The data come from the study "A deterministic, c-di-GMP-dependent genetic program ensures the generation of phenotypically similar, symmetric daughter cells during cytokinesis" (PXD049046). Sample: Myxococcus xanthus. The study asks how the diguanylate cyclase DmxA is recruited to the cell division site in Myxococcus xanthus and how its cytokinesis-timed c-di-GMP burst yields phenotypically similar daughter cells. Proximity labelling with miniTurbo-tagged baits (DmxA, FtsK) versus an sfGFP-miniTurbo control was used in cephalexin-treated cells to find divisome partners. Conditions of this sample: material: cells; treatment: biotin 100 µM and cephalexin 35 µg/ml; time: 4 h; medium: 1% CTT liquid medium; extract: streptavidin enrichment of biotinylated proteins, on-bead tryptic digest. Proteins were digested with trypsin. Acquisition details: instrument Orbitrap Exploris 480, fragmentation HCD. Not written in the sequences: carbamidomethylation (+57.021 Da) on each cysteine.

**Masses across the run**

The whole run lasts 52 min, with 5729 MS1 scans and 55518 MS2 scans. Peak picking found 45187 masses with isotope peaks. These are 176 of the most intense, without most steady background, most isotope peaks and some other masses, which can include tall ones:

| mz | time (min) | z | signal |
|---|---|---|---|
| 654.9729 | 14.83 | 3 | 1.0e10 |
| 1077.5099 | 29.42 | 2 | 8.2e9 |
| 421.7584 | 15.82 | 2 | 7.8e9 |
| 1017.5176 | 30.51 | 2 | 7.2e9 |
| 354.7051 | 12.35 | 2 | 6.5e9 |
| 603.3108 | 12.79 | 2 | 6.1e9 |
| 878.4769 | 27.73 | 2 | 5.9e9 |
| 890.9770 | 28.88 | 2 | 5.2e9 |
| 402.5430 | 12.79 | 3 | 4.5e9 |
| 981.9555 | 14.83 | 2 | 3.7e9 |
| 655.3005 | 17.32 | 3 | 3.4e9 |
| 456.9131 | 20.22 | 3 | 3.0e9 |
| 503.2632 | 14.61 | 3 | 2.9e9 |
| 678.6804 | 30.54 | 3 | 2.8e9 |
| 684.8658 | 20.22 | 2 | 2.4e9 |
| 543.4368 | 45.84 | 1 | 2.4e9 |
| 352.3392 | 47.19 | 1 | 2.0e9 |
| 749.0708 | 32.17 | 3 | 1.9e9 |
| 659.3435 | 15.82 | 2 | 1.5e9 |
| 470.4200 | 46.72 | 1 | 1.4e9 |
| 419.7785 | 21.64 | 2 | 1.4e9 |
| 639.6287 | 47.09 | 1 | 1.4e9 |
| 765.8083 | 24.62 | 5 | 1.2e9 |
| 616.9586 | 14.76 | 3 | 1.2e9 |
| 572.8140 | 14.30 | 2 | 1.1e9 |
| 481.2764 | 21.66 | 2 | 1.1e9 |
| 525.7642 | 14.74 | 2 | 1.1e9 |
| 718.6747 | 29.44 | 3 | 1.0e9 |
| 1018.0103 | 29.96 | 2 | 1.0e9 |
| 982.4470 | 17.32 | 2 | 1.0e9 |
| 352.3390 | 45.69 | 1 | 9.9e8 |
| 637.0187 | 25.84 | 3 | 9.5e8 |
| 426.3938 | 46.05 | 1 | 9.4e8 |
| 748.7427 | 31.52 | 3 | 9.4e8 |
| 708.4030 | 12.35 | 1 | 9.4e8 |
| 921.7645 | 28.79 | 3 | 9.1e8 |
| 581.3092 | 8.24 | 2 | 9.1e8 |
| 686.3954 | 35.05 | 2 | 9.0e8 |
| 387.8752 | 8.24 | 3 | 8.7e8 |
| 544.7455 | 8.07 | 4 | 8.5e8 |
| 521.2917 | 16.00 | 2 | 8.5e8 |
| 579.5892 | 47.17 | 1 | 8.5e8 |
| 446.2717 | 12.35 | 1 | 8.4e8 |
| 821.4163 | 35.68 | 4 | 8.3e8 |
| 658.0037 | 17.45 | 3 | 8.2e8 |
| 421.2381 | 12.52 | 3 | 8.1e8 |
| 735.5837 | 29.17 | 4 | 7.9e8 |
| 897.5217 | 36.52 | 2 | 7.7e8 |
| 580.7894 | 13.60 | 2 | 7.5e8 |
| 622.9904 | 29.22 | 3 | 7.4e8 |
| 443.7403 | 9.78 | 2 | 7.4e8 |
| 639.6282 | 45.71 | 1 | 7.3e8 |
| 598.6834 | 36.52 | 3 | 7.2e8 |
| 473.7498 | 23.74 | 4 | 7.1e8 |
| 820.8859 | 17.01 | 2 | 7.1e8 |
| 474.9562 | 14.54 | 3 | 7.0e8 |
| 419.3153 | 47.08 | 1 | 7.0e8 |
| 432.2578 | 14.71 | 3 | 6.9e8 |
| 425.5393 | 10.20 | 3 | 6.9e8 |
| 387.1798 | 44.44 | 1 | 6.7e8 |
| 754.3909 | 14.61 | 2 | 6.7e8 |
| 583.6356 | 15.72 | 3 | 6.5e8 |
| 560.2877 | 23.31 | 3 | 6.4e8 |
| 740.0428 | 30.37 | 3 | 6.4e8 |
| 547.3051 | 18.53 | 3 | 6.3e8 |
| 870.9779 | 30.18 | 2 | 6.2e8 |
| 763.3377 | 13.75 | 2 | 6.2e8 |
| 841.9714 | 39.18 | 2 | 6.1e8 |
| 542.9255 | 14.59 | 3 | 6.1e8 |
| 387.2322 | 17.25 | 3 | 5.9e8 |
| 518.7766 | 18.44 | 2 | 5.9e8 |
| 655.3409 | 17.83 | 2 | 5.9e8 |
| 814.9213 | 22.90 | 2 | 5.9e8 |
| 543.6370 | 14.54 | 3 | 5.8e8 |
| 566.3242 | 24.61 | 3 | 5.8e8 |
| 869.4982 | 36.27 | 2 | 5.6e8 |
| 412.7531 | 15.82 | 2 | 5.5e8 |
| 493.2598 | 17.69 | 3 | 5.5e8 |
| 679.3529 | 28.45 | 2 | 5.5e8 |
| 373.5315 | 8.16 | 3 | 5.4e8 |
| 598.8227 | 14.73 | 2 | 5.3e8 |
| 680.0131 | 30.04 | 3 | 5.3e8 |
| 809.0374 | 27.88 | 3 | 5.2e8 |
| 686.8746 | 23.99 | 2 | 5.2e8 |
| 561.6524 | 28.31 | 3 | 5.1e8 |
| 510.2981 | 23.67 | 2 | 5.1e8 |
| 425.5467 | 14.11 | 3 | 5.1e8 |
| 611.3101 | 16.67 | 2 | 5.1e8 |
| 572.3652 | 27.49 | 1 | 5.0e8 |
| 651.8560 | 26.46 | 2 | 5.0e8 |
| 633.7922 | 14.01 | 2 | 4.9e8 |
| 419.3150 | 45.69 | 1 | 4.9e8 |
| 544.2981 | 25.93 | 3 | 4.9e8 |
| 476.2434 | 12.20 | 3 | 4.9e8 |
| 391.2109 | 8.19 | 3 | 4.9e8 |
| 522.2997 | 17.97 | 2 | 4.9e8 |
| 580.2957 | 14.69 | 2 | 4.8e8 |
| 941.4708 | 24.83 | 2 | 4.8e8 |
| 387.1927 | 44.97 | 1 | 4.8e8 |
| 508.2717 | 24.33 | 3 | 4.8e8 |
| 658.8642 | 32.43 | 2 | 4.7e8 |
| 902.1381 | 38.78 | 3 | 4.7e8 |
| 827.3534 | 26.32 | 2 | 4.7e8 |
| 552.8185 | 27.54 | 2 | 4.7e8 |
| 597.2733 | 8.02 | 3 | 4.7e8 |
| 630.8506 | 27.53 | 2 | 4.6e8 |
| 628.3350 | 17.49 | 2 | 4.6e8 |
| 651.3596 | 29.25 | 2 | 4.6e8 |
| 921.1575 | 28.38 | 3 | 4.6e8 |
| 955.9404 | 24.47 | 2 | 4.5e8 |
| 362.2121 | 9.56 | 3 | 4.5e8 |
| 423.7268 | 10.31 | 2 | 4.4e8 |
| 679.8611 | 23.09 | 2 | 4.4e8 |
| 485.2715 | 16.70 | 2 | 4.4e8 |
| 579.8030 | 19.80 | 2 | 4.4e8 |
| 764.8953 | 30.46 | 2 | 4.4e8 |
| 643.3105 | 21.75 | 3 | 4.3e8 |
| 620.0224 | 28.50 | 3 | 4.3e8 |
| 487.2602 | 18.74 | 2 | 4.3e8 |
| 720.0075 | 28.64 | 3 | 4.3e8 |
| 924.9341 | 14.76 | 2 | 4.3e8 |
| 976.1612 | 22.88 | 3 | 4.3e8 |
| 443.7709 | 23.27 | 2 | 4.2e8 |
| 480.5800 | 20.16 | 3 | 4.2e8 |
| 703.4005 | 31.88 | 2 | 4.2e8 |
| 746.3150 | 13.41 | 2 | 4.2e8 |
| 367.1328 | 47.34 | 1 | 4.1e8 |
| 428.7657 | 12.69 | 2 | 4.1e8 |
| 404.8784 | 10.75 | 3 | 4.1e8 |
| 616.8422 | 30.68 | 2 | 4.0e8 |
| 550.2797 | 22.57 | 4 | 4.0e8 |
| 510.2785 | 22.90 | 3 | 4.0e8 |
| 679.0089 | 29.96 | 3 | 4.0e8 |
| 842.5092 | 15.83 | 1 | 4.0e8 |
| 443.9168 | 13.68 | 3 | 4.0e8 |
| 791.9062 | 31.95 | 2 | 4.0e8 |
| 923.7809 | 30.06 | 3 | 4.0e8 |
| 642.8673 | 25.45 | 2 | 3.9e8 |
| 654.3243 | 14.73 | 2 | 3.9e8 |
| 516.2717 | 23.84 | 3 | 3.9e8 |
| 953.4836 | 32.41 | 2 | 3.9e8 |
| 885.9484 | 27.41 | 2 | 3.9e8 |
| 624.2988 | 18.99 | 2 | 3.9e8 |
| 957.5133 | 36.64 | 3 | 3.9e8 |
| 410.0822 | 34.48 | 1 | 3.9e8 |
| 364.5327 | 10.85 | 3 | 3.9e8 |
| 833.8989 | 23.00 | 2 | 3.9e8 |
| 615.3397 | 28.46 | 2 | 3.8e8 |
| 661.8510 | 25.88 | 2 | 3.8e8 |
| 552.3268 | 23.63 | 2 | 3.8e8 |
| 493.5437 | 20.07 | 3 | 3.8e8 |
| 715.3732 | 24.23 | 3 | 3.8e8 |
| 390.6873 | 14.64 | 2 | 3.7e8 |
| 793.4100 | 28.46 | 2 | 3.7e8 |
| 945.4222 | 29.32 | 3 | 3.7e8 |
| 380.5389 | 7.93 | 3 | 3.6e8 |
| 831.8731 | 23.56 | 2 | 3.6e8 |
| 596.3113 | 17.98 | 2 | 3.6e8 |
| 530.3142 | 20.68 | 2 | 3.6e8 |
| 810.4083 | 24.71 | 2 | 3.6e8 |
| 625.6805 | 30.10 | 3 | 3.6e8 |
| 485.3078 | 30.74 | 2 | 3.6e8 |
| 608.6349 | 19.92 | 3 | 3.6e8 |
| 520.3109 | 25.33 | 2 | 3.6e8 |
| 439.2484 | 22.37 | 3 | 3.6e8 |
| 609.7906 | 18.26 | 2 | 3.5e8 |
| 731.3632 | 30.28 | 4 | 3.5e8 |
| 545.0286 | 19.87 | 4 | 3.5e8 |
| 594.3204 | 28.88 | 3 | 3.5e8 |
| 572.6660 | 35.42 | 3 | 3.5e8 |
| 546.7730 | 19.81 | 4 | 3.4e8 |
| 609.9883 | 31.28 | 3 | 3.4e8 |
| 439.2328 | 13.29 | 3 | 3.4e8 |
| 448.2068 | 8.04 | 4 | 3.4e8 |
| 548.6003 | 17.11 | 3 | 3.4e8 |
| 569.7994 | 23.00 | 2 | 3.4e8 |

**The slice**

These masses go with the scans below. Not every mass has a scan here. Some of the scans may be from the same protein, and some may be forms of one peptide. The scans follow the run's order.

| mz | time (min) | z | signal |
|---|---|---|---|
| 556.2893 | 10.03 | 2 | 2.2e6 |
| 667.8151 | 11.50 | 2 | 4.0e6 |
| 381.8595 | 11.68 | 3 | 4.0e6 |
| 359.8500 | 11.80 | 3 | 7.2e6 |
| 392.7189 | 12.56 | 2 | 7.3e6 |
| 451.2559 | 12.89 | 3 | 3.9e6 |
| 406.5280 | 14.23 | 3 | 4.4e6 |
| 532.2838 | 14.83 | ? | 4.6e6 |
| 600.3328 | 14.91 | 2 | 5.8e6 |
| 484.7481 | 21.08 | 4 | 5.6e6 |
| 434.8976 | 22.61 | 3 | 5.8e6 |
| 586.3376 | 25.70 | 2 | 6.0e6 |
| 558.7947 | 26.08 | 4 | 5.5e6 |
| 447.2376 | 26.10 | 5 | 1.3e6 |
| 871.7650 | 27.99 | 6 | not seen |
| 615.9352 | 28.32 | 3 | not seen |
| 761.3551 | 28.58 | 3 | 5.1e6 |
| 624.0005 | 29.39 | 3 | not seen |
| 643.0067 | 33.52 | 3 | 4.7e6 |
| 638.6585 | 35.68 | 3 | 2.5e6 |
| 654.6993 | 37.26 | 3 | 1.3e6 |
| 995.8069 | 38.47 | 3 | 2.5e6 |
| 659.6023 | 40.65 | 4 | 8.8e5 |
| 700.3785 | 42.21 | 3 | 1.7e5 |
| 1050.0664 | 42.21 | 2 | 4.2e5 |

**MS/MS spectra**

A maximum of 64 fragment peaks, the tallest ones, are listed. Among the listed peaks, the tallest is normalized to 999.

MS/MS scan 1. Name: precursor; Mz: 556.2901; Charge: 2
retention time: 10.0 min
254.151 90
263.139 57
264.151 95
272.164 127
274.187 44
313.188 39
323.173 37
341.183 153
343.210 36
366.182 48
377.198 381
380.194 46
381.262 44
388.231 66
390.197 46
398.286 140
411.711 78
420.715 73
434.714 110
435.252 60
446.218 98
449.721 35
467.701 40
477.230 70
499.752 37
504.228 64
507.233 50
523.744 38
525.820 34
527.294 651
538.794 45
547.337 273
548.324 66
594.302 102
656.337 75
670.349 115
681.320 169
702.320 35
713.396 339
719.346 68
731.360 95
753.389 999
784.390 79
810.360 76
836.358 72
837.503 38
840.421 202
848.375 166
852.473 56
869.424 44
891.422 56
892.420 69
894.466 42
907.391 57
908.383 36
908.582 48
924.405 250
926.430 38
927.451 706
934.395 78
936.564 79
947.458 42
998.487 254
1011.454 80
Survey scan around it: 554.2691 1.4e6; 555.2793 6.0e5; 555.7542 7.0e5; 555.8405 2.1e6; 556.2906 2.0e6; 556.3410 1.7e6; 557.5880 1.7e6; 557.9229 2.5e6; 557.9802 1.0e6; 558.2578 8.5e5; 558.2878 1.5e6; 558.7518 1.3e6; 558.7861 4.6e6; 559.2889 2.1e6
Marked peaks:
- b3-H2O, 254.151
- y5^2, 264.151
- b3, 272.164
- b4-H2O, 341.183
- y3, 343.210
- y7^2, 377.198
- y8-H2O^2, 411.711
- y8^2, 420.715
- y10^2, 499.752
- y5, 527.294
- y6, 656.337
- y7, 753.389
- b9, 840.421
- y9, 927.451
- y10, 998.487
Sequence: IASSPEPSAPR
How sure: very high
Also possible: none found
From: Methyltransferase type 12 domain-containing protein (MXAN_4620, Q1D3I5)

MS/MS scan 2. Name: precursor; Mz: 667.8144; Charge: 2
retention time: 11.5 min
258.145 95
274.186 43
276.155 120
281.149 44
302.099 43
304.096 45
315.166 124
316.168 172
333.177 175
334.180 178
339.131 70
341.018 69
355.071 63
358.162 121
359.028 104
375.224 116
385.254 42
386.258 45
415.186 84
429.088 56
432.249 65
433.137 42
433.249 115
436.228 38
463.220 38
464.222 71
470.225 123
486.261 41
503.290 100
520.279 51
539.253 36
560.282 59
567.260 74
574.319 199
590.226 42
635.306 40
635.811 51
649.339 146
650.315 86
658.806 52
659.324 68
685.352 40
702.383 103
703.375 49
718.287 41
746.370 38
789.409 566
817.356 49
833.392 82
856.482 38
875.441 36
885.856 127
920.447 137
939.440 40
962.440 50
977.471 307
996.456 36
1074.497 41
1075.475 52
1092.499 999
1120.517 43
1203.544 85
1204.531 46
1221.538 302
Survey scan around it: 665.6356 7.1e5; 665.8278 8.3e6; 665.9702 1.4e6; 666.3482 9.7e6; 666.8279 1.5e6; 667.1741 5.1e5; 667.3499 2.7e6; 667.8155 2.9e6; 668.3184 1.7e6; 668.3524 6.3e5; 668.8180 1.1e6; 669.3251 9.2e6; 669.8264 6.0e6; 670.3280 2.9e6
Marked peaks:
- y2-H2O, 258.145
- y2, 276.155
- internal EDG, 302.099
- internal DGM, 304.096
- b3, 358.162
- y3, 375.224
- b4, 415.186
- internal EDGM, 433.137
- y4-NH3, 486.261
- y4, 503.290
- y5, 574.319
- precursor-H2O^2, 658.806
- y6-NH3, 685.352
- y6, 702.383
- y7, 789.409
- y8, 920.447
- y9, 977.471
- y10-H2O, 1074.497
- y10-NH3, 1075.475
- y10, 1092.499
- y11-H2O, 1203.544
- y11-NH3, 1204.531
- y11, 1221.538
Sequence: IEDGMSQAQVEK
How sure: very high
Also possible: none found
From: DUF676 domain-containing protein (MXAN_6207, Q1CZ35)

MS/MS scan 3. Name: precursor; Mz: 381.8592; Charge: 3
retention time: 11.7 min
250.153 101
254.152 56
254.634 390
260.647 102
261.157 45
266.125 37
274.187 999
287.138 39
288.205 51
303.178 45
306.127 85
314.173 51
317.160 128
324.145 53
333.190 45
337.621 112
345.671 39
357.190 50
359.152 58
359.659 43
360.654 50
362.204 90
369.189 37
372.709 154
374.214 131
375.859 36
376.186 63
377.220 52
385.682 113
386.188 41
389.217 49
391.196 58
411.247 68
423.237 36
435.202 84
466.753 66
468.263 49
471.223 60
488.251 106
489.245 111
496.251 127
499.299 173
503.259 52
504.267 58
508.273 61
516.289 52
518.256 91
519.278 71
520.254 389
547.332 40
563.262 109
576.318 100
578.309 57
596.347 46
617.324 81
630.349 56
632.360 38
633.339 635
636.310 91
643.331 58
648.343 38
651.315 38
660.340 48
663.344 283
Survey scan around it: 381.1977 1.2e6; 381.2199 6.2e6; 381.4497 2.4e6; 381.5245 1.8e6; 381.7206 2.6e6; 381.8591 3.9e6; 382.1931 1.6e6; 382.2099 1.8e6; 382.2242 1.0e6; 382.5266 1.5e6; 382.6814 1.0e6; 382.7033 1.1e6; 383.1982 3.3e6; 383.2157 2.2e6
Marked peaks:
- b4^2, 254.634
- y3-NH3, 357.190
- y3, 374.214
- precursor-H2O^3, 375.859
- precursor-NH3^3, 376.186
- b6^2, 385.682
- y4, 489.245
- y5, 636.310
Sequence: HRVDFDQAR
How sure: high
Also possible: none found
From: DUF676 domain-containing protein (MXAN_6207, Q1CZ35)

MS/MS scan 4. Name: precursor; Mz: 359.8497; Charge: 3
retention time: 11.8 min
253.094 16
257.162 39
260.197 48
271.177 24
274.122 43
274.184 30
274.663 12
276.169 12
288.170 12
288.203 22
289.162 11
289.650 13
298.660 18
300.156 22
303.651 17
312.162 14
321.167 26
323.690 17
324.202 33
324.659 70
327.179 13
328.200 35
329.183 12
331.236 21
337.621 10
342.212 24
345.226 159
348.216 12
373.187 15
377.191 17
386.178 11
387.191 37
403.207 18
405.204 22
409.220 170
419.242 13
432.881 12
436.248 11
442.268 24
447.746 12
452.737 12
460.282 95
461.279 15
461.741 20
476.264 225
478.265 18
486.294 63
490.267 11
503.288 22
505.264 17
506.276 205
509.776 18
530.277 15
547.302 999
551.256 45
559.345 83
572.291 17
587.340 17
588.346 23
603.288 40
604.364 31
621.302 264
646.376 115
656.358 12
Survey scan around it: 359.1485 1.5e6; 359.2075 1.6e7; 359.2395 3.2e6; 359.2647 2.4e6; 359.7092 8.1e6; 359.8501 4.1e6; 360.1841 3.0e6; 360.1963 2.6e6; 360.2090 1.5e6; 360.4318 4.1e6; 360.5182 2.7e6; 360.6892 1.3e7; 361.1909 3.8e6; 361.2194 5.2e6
Marked peaks:
- b2, 276.169
- y3, 409.220
- y4, 572.291
Sequence: FKETYYAR
How sure: high
Also possible: none found
From: Acetyl-coenzyme A synthetase (acsA, Q1D030)

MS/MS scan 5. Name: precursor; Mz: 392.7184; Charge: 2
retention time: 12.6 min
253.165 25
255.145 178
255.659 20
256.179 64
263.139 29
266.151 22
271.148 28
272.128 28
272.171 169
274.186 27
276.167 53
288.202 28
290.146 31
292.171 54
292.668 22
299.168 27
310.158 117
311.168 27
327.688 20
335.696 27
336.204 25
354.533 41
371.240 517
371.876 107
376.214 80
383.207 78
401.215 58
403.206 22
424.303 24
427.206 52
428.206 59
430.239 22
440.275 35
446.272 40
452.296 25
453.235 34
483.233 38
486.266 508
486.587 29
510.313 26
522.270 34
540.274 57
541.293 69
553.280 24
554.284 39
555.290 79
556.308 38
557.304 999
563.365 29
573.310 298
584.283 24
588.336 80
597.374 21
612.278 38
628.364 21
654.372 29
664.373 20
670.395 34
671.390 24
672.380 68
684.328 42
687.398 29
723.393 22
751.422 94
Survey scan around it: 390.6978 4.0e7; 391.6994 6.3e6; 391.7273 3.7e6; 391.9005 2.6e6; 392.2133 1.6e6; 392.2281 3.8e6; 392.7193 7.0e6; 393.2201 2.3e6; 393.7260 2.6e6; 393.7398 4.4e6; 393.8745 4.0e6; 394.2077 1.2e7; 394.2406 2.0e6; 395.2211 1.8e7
Marked peaks:
- y2-NH3, 255.145
- y2, 272.171
- b4, 299.168
- y6^2, 335.696
- y3, 371.240
- y4, 486.266
- y5-NH3, 540.274
- y5, 557.304
- y6, 670.395
Sequence: GGIADVPR
How sure: very high
Also possible: none found
From: DUF676 domain-containing protein (MXAN_6207, Q1CZ35)

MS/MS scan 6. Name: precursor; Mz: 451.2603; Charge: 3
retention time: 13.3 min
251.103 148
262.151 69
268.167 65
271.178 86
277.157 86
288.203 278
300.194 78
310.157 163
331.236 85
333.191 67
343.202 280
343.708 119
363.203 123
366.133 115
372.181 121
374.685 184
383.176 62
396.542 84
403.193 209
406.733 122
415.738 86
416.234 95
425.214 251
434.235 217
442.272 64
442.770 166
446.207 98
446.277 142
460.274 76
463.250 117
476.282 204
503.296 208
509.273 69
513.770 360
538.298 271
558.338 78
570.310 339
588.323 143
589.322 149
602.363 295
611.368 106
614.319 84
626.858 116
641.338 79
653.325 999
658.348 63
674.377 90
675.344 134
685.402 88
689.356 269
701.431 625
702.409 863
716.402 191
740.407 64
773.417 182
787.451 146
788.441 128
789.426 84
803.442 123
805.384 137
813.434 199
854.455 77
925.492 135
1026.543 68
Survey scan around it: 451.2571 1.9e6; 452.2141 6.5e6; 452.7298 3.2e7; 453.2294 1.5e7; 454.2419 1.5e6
Marked peaks:
- y9^2, 463.250
- y10^2, 513.770
- y11^2, 570.310
- y6, 611.368
- y12^2, 626.858
- y7, 740.407
- y8, 854.455
- y9, 925.492
- y10, 1026.543
Sequence: VLITANEGPRGPK
How sure: high
Also possible: none found
From: Acetyl-coenzyme A synthetase (acsA, Q1D030)
Likely co-fragmented peptide: TVVVTVQR (2+), giving b3 300.194, y4 503.296, y5 602.363, y6 701.431

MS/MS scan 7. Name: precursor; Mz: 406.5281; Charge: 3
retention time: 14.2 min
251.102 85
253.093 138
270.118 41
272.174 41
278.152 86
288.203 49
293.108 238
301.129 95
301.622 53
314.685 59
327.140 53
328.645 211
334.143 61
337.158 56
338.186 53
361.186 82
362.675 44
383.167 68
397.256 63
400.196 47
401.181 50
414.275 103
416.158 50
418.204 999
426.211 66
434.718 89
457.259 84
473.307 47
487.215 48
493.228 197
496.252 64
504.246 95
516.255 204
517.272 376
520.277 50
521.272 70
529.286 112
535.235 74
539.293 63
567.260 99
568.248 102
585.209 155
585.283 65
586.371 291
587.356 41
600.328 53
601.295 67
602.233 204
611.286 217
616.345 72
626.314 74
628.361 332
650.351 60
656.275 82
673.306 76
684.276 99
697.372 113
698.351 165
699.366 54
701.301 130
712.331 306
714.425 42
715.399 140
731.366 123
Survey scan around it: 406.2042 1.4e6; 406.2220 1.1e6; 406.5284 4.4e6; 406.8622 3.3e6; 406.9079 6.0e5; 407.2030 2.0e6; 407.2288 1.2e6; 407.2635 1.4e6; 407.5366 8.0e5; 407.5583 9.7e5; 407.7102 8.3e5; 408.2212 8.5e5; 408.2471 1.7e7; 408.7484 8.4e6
Marked peaks:
- b4^2, 301.622
- y3, 361.186
- y4-H2O, 400.196
- y4-NH3, 401.181
- internal YHD, 416.158
- y4, 418.204
- y8-NH3^2, 426.211
- y8^2, 434.718
- b3, 487.215
- y9^2, 516.255
- y5, 517.272
- b4, 602.233
- y6, 616.345
- a5, 673.306
- b5, 701.301
- y7, 731.366
Sequence: WYHDVVGEGR
How sure: very high
Also possible: none found
From: Acetyl-coenzyme A synthetase (acsA, Q1D030)

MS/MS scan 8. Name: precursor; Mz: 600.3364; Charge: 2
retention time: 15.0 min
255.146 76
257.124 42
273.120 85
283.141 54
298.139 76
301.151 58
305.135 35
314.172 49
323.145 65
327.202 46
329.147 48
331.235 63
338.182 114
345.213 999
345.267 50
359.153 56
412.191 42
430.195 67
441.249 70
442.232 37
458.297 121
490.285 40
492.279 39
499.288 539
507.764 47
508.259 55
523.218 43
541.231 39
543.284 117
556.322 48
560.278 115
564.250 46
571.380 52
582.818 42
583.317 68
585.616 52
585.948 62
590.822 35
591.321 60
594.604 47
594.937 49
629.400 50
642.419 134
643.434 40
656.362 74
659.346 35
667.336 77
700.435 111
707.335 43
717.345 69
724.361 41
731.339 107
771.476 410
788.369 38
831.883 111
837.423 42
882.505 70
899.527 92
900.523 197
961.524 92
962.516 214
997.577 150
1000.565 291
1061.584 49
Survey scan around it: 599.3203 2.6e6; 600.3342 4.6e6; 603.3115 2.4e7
Marked peaks:
- b3-H2O, 283.141
- b3, 301.151
- internal EAL, 314.172
- y3-H2O, 327.202
- internal QEA, 329.147
- y3, 345.213
- internal TQE, 359.153
- internal TQEA, 430.195
- internal QEAL, 442.232
- y4, 458.297
- y9-NH3^2, 492.279
- b5-NH3, 541.231
- y5, 571.380
- y6, 642.419
- b7-H2O, 724.361
- y8, 899.527
- y9, 1000.565
Sequence: AQTQEALIPTK
How sure: very high
Also possible: none found
From: Acetyl-coenzyme A synthetase (acsA, Q1D030)
Likely co-fragmented peptide: SNPEAANALIAK (2+), giving y3 331.235, y6 629.400, y7 700.435, y8 771.476

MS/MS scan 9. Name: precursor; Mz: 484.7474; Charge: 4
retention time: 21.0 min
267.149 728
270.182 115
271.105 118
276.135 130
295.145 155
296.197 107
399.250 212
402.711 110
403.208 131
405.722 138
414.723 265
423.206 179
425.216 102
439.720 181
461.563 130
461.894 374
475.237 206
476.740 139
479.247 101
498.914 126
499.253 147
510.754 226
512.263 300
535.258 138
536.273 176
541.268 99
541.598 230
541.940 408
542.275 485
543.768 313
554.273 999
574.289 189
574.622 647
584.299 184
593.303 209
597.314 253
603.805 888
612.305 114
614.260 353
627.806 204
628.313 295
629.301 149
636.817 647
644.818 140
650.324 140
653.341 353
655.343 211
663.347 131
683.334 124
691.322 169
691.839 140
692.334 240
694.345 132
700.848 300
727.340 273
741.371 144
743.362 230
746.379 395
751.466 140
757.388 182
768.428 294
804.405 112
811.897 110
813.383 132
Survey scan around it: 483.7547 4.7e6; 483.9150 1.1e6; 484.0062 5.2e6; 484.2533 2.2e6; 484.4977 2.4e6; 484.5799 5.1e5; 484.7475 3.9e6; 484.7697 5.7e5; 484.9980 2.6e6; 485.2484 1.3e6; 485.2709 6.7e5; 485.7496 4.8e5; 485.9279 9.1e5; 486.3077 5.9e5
Marked peaks:
- a2, 267.149
- b2, 295.145
- y6-H2O^2, 405.722
- y6^2, 414.723
- b3, 423.206
- y7^2, 479.247
- y8-NH3^2, 535.258
- y8^2, 543.768
- y9-H2O^2, 584.299
- y9^2, 593.303
- y10-H2O^2, 627.806
- y10-H2O^2+i, 628.313
- y10^2, 636.817
- y11-H2O^2, 691.839
- y11-NH3^2, 692.334
- y11^2, 700.848
- y12^2, 757.388
Sequence: FFQLQSVEEPRDERR
How sure: very high
Also possible: none found
From: Methyltransferase type 12 domain-containing protein (MXAN_4620, Q1D3I5)

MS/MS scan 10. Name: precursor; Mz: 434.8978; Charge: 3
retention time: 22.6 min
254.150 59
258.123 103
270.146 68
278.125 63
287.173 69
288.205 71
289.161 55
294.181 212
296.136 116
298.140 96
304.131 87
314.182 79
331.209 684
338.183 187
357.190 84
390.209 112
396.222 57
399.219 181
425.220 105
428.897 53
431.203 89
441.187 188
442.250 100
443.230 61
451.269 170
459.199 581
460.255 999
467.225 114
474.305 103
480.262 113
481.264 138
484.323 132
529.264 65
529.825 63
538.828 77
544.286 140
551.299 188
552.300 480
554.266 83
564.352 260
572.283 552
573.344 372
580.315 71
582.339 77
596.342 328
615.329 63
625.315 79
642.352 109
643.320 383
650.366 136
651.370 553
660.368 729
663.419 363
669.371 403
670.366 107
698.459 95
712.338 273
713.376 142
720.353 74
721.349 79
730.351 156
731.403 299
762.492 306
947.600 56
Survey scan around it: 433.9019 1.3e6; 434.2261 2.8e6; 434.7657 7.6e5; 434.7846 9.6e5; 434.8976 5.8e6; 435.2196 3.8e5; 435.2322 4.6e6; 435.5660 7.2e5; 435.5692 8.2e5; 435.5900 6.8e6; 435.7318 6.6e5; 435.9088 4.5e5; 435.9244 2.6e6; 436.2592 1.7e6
Marked peaks:
- b3-H2O, 278.125
- y5^2, 287.173
- b3, 296.136
- y3-NH3, 314.182
- y3, 331.209
- precursor-H2O^3, 428.897
- a4, 431.203
- b4-H2O, 441.187
- b4, 459.199
- y4, 460.255
- a5, 544.286
- b5, 572.283
- a6, 615.329
- b6-H2O, 625.315
- y6-H2O, 642.352
- b6, 643.320
- y6, 660.368
- b7-H2O, 712.338
- b7, 730.351
- y7, 731.403
Sequence: HASYLASLEGVR
How sure: very high
Also possible: none found
From: Methyltransferase type 12 domain-containing protein (MXAN_4620, Q1D3I5)
Likely co-fragmented peptide: IDEGKVVLLYR (3+), giving y2 338.183, y3 451.269, y4 564.352, y5 663.419, y6 762.492, y8 947.600

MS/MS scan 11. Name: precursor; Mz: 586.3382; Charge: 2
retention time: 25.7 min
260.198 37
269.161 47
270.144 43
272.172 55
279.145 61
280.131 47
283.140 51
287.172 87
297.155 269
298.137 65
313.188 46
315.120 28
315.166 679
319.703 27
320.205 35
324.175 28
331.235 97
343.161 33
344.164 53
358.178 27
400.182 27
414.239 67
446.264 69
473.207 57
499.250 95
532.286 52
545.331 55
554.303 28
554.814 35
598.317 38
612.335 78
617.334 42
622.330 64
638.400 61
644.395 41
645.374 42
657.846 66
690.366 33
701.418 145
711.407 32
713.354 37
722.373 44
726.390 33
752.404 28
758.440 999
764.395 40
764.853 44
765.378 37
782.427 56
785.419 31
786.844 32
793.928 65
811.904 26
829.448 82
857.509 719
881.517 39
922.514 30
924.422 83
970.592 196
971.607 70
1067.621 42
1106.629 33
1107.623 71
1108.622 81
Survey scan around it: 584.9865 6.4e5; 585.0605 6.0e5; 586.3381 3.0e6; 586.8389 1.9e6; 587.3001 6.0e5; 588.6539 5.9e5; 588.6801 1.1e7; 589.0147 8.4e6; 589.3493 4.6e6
Marked peaks:
- y2, 260.198
- a3, 287.172
- b3-H2O, 297.155
- b3-NH3, 298.137
- internal VGGV, 313.188
- b3, 315.166
- y3, 331.235
- b4, 414.239
- y4, 446.264
- y5, 545.331
- y6, 644.395
- y7, 701.418
- y8, 758.440
- y9, 857.509
- y10, 970.592
Sequence: NSLVGGVVDAIK
How sure: very high
Also possible: none found
From: DUF676 domain-containing protein (MXAN_6207, Q1CZ35)

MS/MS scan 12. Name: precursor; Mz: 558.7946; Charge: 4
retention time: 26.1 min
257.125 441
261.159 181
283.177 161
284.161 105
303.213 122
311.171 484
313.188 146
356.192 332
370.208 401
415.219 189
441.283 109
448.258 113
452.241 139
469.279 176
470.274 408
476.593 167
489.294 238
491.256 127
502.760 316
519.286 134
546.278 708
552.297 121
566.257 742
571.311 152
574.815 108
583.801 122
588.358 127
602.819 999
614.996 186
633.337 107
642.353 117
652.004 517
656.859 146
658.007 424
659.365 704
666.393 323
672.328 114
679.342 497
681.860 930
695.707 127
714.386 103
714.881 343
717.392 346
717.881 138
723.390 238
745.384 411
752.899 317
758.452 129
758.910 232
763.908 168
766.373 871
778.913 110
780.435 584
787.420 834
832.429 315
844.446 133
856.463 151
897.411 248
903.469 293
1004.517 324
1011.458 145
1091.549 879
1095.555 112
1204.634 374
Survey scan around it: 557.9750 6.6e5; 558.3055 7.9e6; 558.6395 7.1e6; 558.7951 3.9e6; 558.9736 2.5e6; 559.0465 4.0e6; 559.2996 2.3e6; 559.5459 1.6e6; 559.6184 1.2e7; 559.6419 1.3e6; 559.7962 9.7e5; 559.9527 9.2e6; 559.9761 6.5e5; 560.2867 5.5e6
Marked peaks:
- b2, 261.159
- y2, 303.213
- y7^2, 448.258
- y15^3, 571.311
- y10-NH3^2, 574.815
- y16^3, 614.996
- y5-NH3, 642.353
- y11^2, 656.859
- y17^3, 658.007
- y18^3, 695.707
- y6, 758.452
- y13^2, 763.908
- y15^2, 856.463
Sequence: FIEMGKDVFQAAHVNELKR
How sure: high
Also possible: none found
From: DUF676 domain-containing protein (MXAN_6207, Q1CZ35)
Likely co-fragmented peptide: VGAQIISTADEVWKR (3+), giving b4 356.192, b5 469.279, y3 489.294, y4 588.358, y6 832.429, y7 903.469, y8 1004.517, y9 1091.549, y10 1204.634

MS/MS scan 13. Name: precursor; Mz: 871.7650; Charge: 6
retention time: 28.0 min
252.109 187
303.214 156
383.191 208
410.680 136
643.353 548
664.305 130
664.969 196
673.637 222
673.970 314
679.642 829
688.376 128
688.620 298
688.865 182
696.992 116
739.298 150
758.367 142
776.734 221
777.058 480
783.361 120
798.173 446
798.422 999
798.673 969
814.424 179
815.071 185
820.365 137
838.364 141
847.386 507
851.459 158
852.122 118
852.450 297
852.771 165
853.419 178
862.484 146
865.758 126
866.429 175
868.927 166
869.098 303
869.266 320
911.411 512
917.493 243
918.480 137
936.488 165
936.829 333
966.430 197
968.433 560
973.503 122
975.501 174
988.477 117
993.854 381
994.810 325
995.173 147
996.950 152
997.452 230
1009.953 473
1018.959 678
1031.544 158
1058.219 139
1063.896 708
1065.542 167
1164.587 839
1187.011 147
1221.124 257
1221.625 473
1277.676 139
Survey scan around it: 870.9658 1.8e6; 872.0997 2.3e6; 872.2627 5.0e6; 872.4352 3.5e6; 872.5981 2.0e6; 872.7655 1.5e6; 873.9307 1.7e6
Marked peaks: none
Sequence: no reliable match

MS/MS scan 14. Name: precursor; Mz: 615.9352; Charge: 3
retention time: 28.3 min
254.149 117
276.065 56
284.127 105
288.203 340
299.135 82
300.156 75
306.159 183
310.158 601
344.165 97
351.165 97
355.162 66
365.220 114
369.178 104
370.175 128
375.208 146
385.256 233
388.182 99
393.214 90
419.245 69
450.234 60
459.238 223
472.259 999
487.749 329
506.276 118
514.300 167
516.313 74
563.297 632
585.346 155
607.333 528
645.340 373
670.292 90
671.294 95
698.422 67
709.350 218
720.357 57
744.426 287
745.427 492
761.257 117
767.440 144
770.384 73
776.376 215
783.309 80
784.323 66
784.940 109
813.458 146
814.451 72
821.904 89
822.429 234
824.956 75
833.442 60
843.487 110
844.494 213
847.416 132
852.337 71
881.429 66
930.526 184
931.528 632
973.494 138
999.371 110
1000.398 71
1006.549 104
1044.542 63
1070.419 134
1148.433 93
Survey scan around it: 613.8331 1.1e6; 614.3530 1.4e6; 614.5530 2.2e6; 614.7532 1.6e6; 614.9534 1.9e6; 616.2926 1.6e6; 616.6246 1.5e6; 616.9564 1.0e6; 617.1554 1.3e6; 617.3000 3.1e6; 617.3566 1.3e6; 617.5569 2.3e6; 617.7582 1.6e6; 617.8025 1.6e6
Marked peaks:
- y2, 288.203
- y3, 385.256
- y4, 514.300
- y5, 645.340
- y6, 776.376
- b6, 783.309
- y7, 847.416
- b7-H2O, 852.337
- b9, 1070.419
Sequence: YHGYDFSEAMMEPLR
How sure: very high
Also possible: none found
From: Methyltransferase type 12 domain-containing protein (MXAN_4620, Q1D3I5)
Likely co-fragmented peptide: EGISVEVLDLR (2+), giving b3 300.156, y4 516.313, y6 744.426, y7 843.487, y8 930.526

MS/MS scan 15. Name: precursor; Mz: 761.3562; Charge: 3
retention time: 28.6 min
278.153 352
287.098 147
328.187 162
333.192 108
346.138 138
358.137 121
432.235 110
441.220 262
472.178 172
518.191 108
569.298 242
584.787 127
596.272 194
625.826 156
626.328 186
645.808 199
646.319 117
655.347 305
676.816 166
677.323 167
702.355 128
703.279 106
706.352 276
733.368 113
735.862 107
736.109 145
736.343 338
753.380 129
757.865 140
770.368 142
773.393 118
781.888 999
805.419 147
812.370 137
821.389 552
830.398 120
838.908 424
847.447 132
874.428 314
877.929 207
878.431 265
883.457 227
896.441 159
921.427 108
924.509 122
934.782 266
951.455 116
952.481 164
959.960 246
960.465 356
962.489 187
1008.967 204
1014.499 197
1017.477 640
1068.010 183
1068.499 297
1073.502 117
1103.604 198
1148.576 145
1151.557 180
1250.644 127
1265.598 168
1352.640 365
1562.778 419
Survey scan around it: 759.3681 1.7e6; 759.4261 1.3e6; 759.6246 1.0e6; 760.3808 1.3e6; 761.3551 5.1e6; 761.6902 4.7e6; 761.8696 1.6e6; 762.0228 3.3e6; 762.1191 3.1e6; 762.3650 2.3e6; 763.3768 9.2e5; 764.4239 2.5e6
Marked peaks:
- y2, 278.153
- internal DGN, 287.098
- b3-H2O, 346.138
- internal DGNA, 358.137
- y3, 441.220
- b5-NH3, 518.191
- y5, 655.347
- y11^2, 676.816
- y11^2+i, 677.323
- y12^2, 733.368
- y6, 770.368
- y13^2, 781.888
- y14-NH3^2, 830.398
- y14^2, 838.908
- y15^2, 874.428
- y7, 883.457
- b17^2, 921.427
- y17-NH3^2, 951.455
- y17^2, 959.960
- y17^2+i, 960.465
- y18-NH3^2, 1008.967
- y8, 1014.499
- y19^2, 1068.010
- y9, 1151.557
- y10, 1265.598
- y11, 1352.640
- y13, 1562.778
Sequence: FTDGNANPISNHMLDTLYMK
How sure: very high
Also possible: none found
From: DUF676 domain-containing protein (MXAN_6207, Q1CZ35)
Likely co-fragmented peptide: NKDFTDRDAQVLGLSTDSEFVHHAWR (4+), giving y3 432.235, y4 569.298, y5 706.352, y6 805.419

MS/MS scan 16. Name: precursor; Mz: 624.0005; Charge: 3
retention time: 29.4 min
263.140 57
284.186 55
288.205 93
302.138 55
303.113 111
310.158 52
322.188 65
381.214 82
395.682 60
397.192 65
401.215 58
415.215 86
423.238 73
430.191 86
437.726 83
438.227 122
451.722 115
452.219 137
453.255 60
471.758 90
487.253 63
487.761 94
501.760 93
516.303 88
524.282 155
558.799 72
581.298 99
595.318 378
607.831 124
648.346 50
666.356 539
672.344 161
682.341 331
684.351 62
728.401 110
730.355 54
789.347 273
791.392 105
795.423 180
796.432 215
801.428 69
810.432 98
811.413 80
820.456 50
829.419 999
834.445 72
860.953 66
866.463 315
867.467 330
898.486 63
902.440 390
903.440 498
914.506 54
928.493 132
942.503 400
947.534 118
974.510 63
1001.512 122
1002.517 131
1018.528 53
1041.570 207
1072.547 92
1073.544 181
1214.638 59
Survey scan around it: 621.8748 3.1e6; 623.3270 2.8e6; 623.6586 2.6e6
Marked peaks:
- y2, 322.188
- b8^2, 415.215
- y3, 423.238
- b9^2, 471.758
- y4, 524.282
- y5, 595.318
- b7-H2O, 648.346
- b7, 666.356
- a8, 801.428
- b8-H2O, 811.413
- b8, 829.419
- a9, 914.506
- y8, 928.493
- b9, 942.503
- b10, 1041.570
Sequence: VLHTTGGYLVYAATTFR
How sure: very high
Also possible: none found
From: Acetyl-coenzyme A synthetase (acsA, Q1D030)

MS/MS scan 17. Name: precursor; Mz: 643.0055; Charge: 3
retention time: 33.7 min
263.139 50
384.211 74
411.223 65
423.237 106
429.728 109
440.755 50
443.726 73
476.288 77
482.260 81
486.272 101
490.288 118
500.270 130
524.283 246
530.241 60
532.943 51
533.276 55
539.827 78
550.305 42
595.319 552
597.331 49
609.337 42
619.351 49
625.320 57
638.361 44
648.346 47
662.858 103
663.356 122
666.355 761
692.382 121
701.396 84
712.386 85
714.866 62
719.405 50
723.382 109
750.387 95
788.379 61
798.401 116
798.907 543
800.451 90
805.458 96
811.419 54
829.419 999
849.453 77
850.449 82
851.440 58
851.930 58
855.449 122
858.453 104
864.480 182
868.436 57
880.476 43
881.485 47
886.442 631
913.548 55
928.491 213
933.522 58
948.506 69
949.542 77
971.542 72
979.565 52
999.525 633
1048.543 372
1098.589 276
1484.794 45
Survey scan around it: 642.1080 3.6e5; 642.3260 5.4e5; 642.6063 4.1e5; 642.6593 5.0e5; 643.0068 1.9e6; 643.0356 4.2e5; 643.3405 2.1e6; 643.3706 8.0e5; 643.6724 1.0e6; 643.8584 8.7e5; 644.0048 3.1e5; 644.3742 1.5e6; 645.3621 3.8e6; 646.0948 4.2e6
Compared with scan 16, the neutral mass is about 57.02 Da heavier. Shared peaks include that scan's y3, y4, y5 and y8. Moved by the same mass, divided by the ion's charge: that scan's b7 to 723.382 (b8 here), b8 to 886.442 (b9 here), b8^2 to 443.726 (b9^2 here), b9 to 999.525 (b10 here), b9^2 to 500.270 (b10^2 here).
Marked peaks:
- internal VY, 263.139
- y3, 423.237
- b9^2, 443.726
- b10^2, 500.270
- y4, 524.283
- y5, 595.319
- b6, 609.337
- a7, 638.361
- b7-H2O, 648.346
- b7, 666.355
- b8, 723.382
- y7-H2O, 811.419
- y7, 829.419
- a9, 858.453
- b9-H2O, 868.436
- b9, 886.442
- y8, 928.491
- b10, 999.525
- b11, 1098.589
Sequence: GVLHTTGGYLVYAATTFR
How sure: very high
Also possible: none found
From: Acetyl-coenzyme A synthetase (acsA, Q1D030)

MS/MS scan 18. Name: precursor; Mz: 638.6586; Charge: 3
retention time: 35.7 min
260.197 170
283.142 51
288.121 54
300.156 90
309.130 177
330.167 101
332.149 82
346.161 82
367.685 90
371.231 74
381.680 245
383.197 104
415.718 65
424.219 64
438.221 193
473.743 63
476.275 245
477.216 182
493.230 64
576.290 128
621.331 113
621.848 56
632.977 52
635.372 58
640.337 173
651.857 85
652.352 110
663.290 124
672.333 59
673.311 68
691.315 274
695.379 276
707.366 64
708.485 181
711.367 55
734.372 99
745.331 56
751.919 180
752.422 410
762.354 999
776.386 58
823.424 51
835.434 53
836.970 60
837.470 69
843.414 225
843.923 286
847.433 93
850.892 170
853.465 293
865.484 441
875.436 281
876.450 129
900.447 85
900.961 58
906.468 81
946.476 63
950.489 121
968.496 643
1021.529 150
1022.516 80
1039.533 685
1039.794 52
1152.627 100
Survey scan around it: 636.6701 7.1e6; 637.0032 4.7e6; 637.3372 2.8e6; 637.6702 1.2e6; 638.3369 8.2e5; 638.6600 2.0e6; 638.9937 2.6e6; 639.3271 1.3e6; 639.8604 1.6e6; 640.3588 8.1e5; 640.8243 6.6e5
Marked peaks:
- y2, 260.197
- internal NPA, 283.142
- internal ADT, 288.121
- internal DAL, 300.156
- b3, 309.130
- internal DTL, 330.167
- b7^2, 346.161
- y3-H2O, 371.231
- b8^2, 381.680
- b9^2, 438.221
- b10^2, 473.743
- y4, 476.275
- b5, 477.216
- internal DTLY, 493.230
- b6, 576.290
- y5-H2O, 621.331
- precursor-NH3^3, 632.977
- b7-H2O, 673.311
- b7, 691.315
- b8-NH3, 745.331
- y6, 752.422
- b8, 762.354
- y7, 853.465
- b9, 875.436
- b10, 946.476
- y8-H2O, 950.489
- y8, 968.496
- y9-H2O, 1021.529
- y9-NH3, 1022.516
- y9, 1039.533
- y10, 1152.627
Sequence: GHNPAVDALADTLYSELK
How sure: very high
Also possible: none found
From: DUF676 domain-containing protein (MXAN_6207, Q1CZ35)

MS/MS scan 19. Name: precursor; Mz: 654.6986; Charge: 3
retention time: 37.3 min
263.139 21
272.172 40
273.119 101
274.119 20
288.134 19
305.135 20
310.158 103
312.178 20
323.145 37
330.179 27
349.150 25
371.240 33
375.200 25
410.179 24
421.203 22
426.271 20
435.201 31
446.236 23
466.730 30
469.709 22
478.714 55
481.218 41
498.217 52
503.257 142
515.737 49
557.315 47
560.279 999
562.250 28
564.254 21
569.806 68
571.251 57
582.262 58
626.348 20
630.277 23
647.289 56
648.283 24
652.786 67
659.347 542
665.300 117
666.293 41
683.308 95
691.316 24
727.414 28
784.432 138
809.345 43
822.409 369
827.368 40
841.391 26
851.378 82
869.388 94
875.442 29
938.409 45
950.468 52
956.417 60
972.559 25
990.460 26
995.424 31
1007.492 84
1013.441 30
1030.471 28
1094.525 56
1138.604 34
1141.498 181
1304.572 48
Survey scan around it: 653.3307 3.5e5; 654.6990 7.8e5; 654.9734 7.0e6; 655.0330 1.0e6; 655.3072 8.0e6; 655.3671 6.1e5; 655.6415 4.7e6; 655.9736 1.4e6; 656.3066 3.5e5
Marked peaks:
- y2, 272.172
- y3, 371.240
- b5, 426.271
- y9^2, 569.806
- y10^2, 626.348
- y7, 727.414
- y8, 784.432
- y9, 1138.604
Sequence: LVGGVVDAIK[Biotin]GGIADVPR
How sure: low
Also possible: none found
From: DUF676 domain-containing protein (MXAN_6207, Q1CZ35), if the peptide is right

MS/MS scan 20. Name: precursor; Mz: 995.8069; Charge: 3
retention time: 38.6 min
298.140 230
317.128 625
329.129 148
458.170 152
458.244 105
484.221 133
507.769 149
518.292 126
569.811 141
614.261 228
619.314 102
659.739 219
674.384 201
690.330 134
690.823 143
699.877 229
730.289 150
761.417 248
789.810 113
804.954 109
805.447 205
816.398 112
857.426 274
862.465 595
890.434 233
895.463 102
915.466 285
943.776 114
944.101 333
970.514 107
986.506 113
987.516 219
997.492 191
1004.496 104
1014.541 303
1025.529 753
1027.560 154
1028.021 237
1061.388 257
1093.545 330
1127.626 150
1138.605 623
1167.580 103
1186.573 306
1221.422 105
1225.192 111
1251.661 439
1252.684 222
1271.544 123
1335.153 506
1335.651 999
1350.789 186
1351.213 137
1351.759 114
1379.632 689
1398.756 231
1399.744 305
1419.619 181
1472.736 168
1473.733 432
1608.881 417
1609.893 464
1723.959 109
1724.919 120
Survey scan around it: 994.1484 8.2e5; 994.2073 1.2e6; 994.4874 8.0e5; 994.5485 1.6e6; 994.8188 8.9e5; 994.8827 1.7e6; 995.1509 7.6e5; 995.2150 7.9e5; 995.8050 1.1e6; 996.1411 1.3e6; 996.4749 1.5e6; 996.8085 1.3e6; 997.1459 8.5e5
Marked peaks:
- internal PAE, 298.140
- b3, 317.128
- internal CPA, 329.129
- internal CPAE, 458.170
- internal PAEW, 484.221
- y11^2, 569.811
- b6, 614.261
- y7, 674.384
- y13^2, 699.877
- internal PAEWMD, 730.289
- y8, 761.417
- y15^2, 804.954
- y9, 862.465
- y24^3, 890.434
- y25^3, 943.776
- y18^2, 970.514
- y10, 1025.529
- y19^2, 1028.021
- y20^2, 1093.545
- y11, 1138.605
- y21^2, 1186.573
- y24^2, 1335.153
- y24^2+i, 1335.651
- y13, 1398.756
- y15, 1608.881
- y15+i, 1609.893
- y16, 1723.959
Sequence: GVCPAEWMDSEDPLFILYTSGSTGKPK
How sure: very high
Also possible: none found
From: Acetyl-coenzyme A synthetase (acsA, Q1D030)

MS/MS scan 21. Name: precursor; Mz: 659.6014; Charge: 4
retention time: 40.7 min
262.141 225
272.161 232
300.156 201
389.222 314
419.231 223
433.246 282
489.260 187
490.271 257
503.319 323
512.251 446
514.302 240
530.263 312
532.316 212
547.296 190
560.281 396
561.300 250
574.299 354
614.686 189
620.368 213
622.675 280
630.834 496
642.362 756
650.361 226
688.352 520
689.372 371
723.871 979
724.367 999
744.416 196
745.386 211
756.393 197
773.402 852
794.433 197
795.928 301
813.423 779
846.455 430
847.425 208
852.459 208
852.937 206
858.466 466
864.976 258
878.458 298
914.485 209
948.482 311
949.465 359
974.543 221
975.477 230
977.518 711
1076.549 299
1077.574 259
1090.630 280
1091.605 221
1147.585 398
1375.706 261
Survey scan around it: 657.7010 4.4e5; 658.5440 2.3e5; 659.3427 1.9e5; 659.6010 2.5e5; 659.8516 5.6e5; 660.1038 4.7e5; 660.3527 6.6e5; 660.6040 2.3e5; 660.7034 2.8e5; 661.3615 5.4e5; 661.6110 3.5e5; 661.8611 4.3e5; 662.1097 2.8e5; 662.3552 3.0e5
Marked peaks:
- y2, 262.141
- internal ADL, 300.156
- b10^2, 489.260
- y4, 503.319
- y9-NH3^2, 530.263
- y10^2, 574.299
- y11^2, 630.834
- y12^2, 688.352
- y6, 689.372
- y13^2, 723.871
- y13^2+i, 724.367
- y21^3, 756.393
- y14^2, 773.402
- y16^2, 858.466
- y8, 948.482
- b10, 977.518
- y9, 1076.549
- y10, 1147.585
- b14, 1375.706
Sequence: VVGIHNATQGLVADLAQCVADKLDK
How sure: very high
Also possible: none found
From: DUF676 domain-containing protein (MXAN_6207, Q1CZ35)

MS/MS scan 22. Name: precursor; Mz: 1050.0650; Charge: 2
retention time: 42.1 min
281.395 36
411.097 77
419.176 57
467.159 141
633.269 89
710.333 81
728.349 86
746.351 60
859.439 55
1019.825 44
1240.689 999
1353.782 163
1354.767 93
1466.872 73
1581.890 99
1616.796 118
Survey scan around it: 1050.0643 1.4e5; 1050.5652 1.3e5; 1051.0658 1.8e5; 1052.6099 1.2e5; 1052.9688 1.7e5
Marked peaks:
- b4, 419.176
- b6, 633.269
- b7-H2O, 728.349
- b7, 746.351
- b8, 859.439
- y11, 1240.689
- y12, 1353.782
- y13, 1466.872
- y14, 1581.890
Sequence: TTTDVDLLPVQLTDALLDR
How sure: high
Also possible: none found
From: ImpG/VasA (BHS09_23835, A0AAE6G320)

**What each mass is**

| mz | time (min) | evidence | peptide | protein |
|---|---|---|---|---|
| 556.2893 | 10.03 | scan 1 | IASSPEPSAPR | Methyltransferase type 12 domain-containing protein (Q1D3I5) |
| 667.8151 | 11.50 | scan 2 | IEDGMSQAQVEK | DUF676 domain-containing protein (Q1CZ35) |
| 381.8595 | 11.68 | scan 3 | HRVDFDQAR | DUF676 domain-containing protein (Q1CZ35) |
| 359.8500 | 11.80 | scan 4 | FKETYYAR | acsA |
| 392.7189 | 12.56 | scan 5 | GGIADVPR | DUF676 domain-containing protein (Q1CZ35) |
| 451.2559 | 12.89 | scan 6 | VLITANEGPRGPK | acsA |
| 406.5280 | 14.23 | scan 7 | WYHDVVGEGR | acsA |
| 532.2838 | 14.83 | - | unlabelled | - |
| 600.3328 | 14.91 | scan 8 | AQTQEALIPTK | acsA |
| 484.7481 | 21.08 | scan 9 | FFQLQSVEEPRDERR | Methyltransferase type 12 domain-containing protein (Q1D3I5) |
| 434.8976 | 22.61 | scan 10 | HASYLASLEGVR | Methyltransferase type 12 domain-containing protein (Q1D3I5) |
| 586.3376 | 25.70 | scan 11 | NSLVGGVVDAIK | DUF676 domain-containing protein (Q1CZ35) |
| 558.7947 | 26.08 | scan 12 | FIEMGKDVFQAAHVNELKR | DUF676 domain-containing protein (Q1CZ35) |
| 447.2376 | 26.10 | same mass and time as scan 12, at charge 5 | FIEMGKDVFQAAHVNELKR | DUF676 domain-containing protein (Q1CZ35) |
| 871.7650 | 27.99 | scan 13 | unlabelled | - |
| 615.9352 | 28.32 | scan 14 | YHGYDFSEAMMEPLR | Methyltransferase type 12 domain-containing protein (Q1D3I5) |
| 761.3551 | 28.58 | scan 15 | FTDGNANPISNHMLDTLYMK | DUF676 domain-containing protein (Q1CZ35) |
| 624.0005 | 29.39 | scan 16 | VLHTTGGYLVYAATTFR | acsA |
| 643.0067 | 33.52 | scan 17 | GVLHTTGGYLVYAATTFR | acsA |
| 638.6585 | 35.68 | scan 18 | GHNPAVDALADTLYSELK | DUF676 domain-containing protein (Q1CZ35) |
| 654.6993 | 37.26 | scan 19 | LVGGVVDAIK[Biotin]GGIADVPR (only a guess) | DUF676 domain-containing protein (Q1CZ35), if the peptide is right |
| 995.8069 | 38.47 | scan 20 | GVCPAEWMDSEDPLFILYTSGSTGKPK | acsA |
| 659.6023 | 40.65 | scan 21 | VVGIHNATQGLVADLAQCVADKLDK | DUF676 domain-containing protein (Q1CZ35) |
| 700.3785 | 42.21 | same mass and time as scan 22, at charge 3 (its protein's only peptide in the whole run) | TTTDVDLLPVQLTDALLDR | ImpG/VasA (A0AAE6G320) (rests on one peptide) |
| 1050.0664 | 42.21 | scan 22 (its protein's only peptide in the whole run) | TTTDVDLLPVQLTDALLDR | ImpG/VasA (A0AAE6G320) (rests on one peptide) |

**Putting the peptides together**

- Scans 1, 9, 10 and 14: 4 peptides of Methyltransferase type 12 domain-containing protein (MXAN_4620, Q1D3I5). These scans cover residues 49-59, 129-155 and 279-293 of its 724 residues.
- Scans 2, 3, 5, 11, 12, 15, 18 and 21: 8 peptides of DUF676 domain-containing protein (MXAN_6207, Q1CZ35). These scans cover residues 41-79, 155-197, 227-238 and 299-327 of its 331 residues. Scan 19 may belong here too.
- Scans 4, 6, 7, 8, 16, 17 and 20: 7 peptides of Acetyl-coenzyme A synthetase (acsA, Q1D030). These scans cover residues 2-12, 183-195, 245-289, 396-405 and 484-491 of its 654 residues.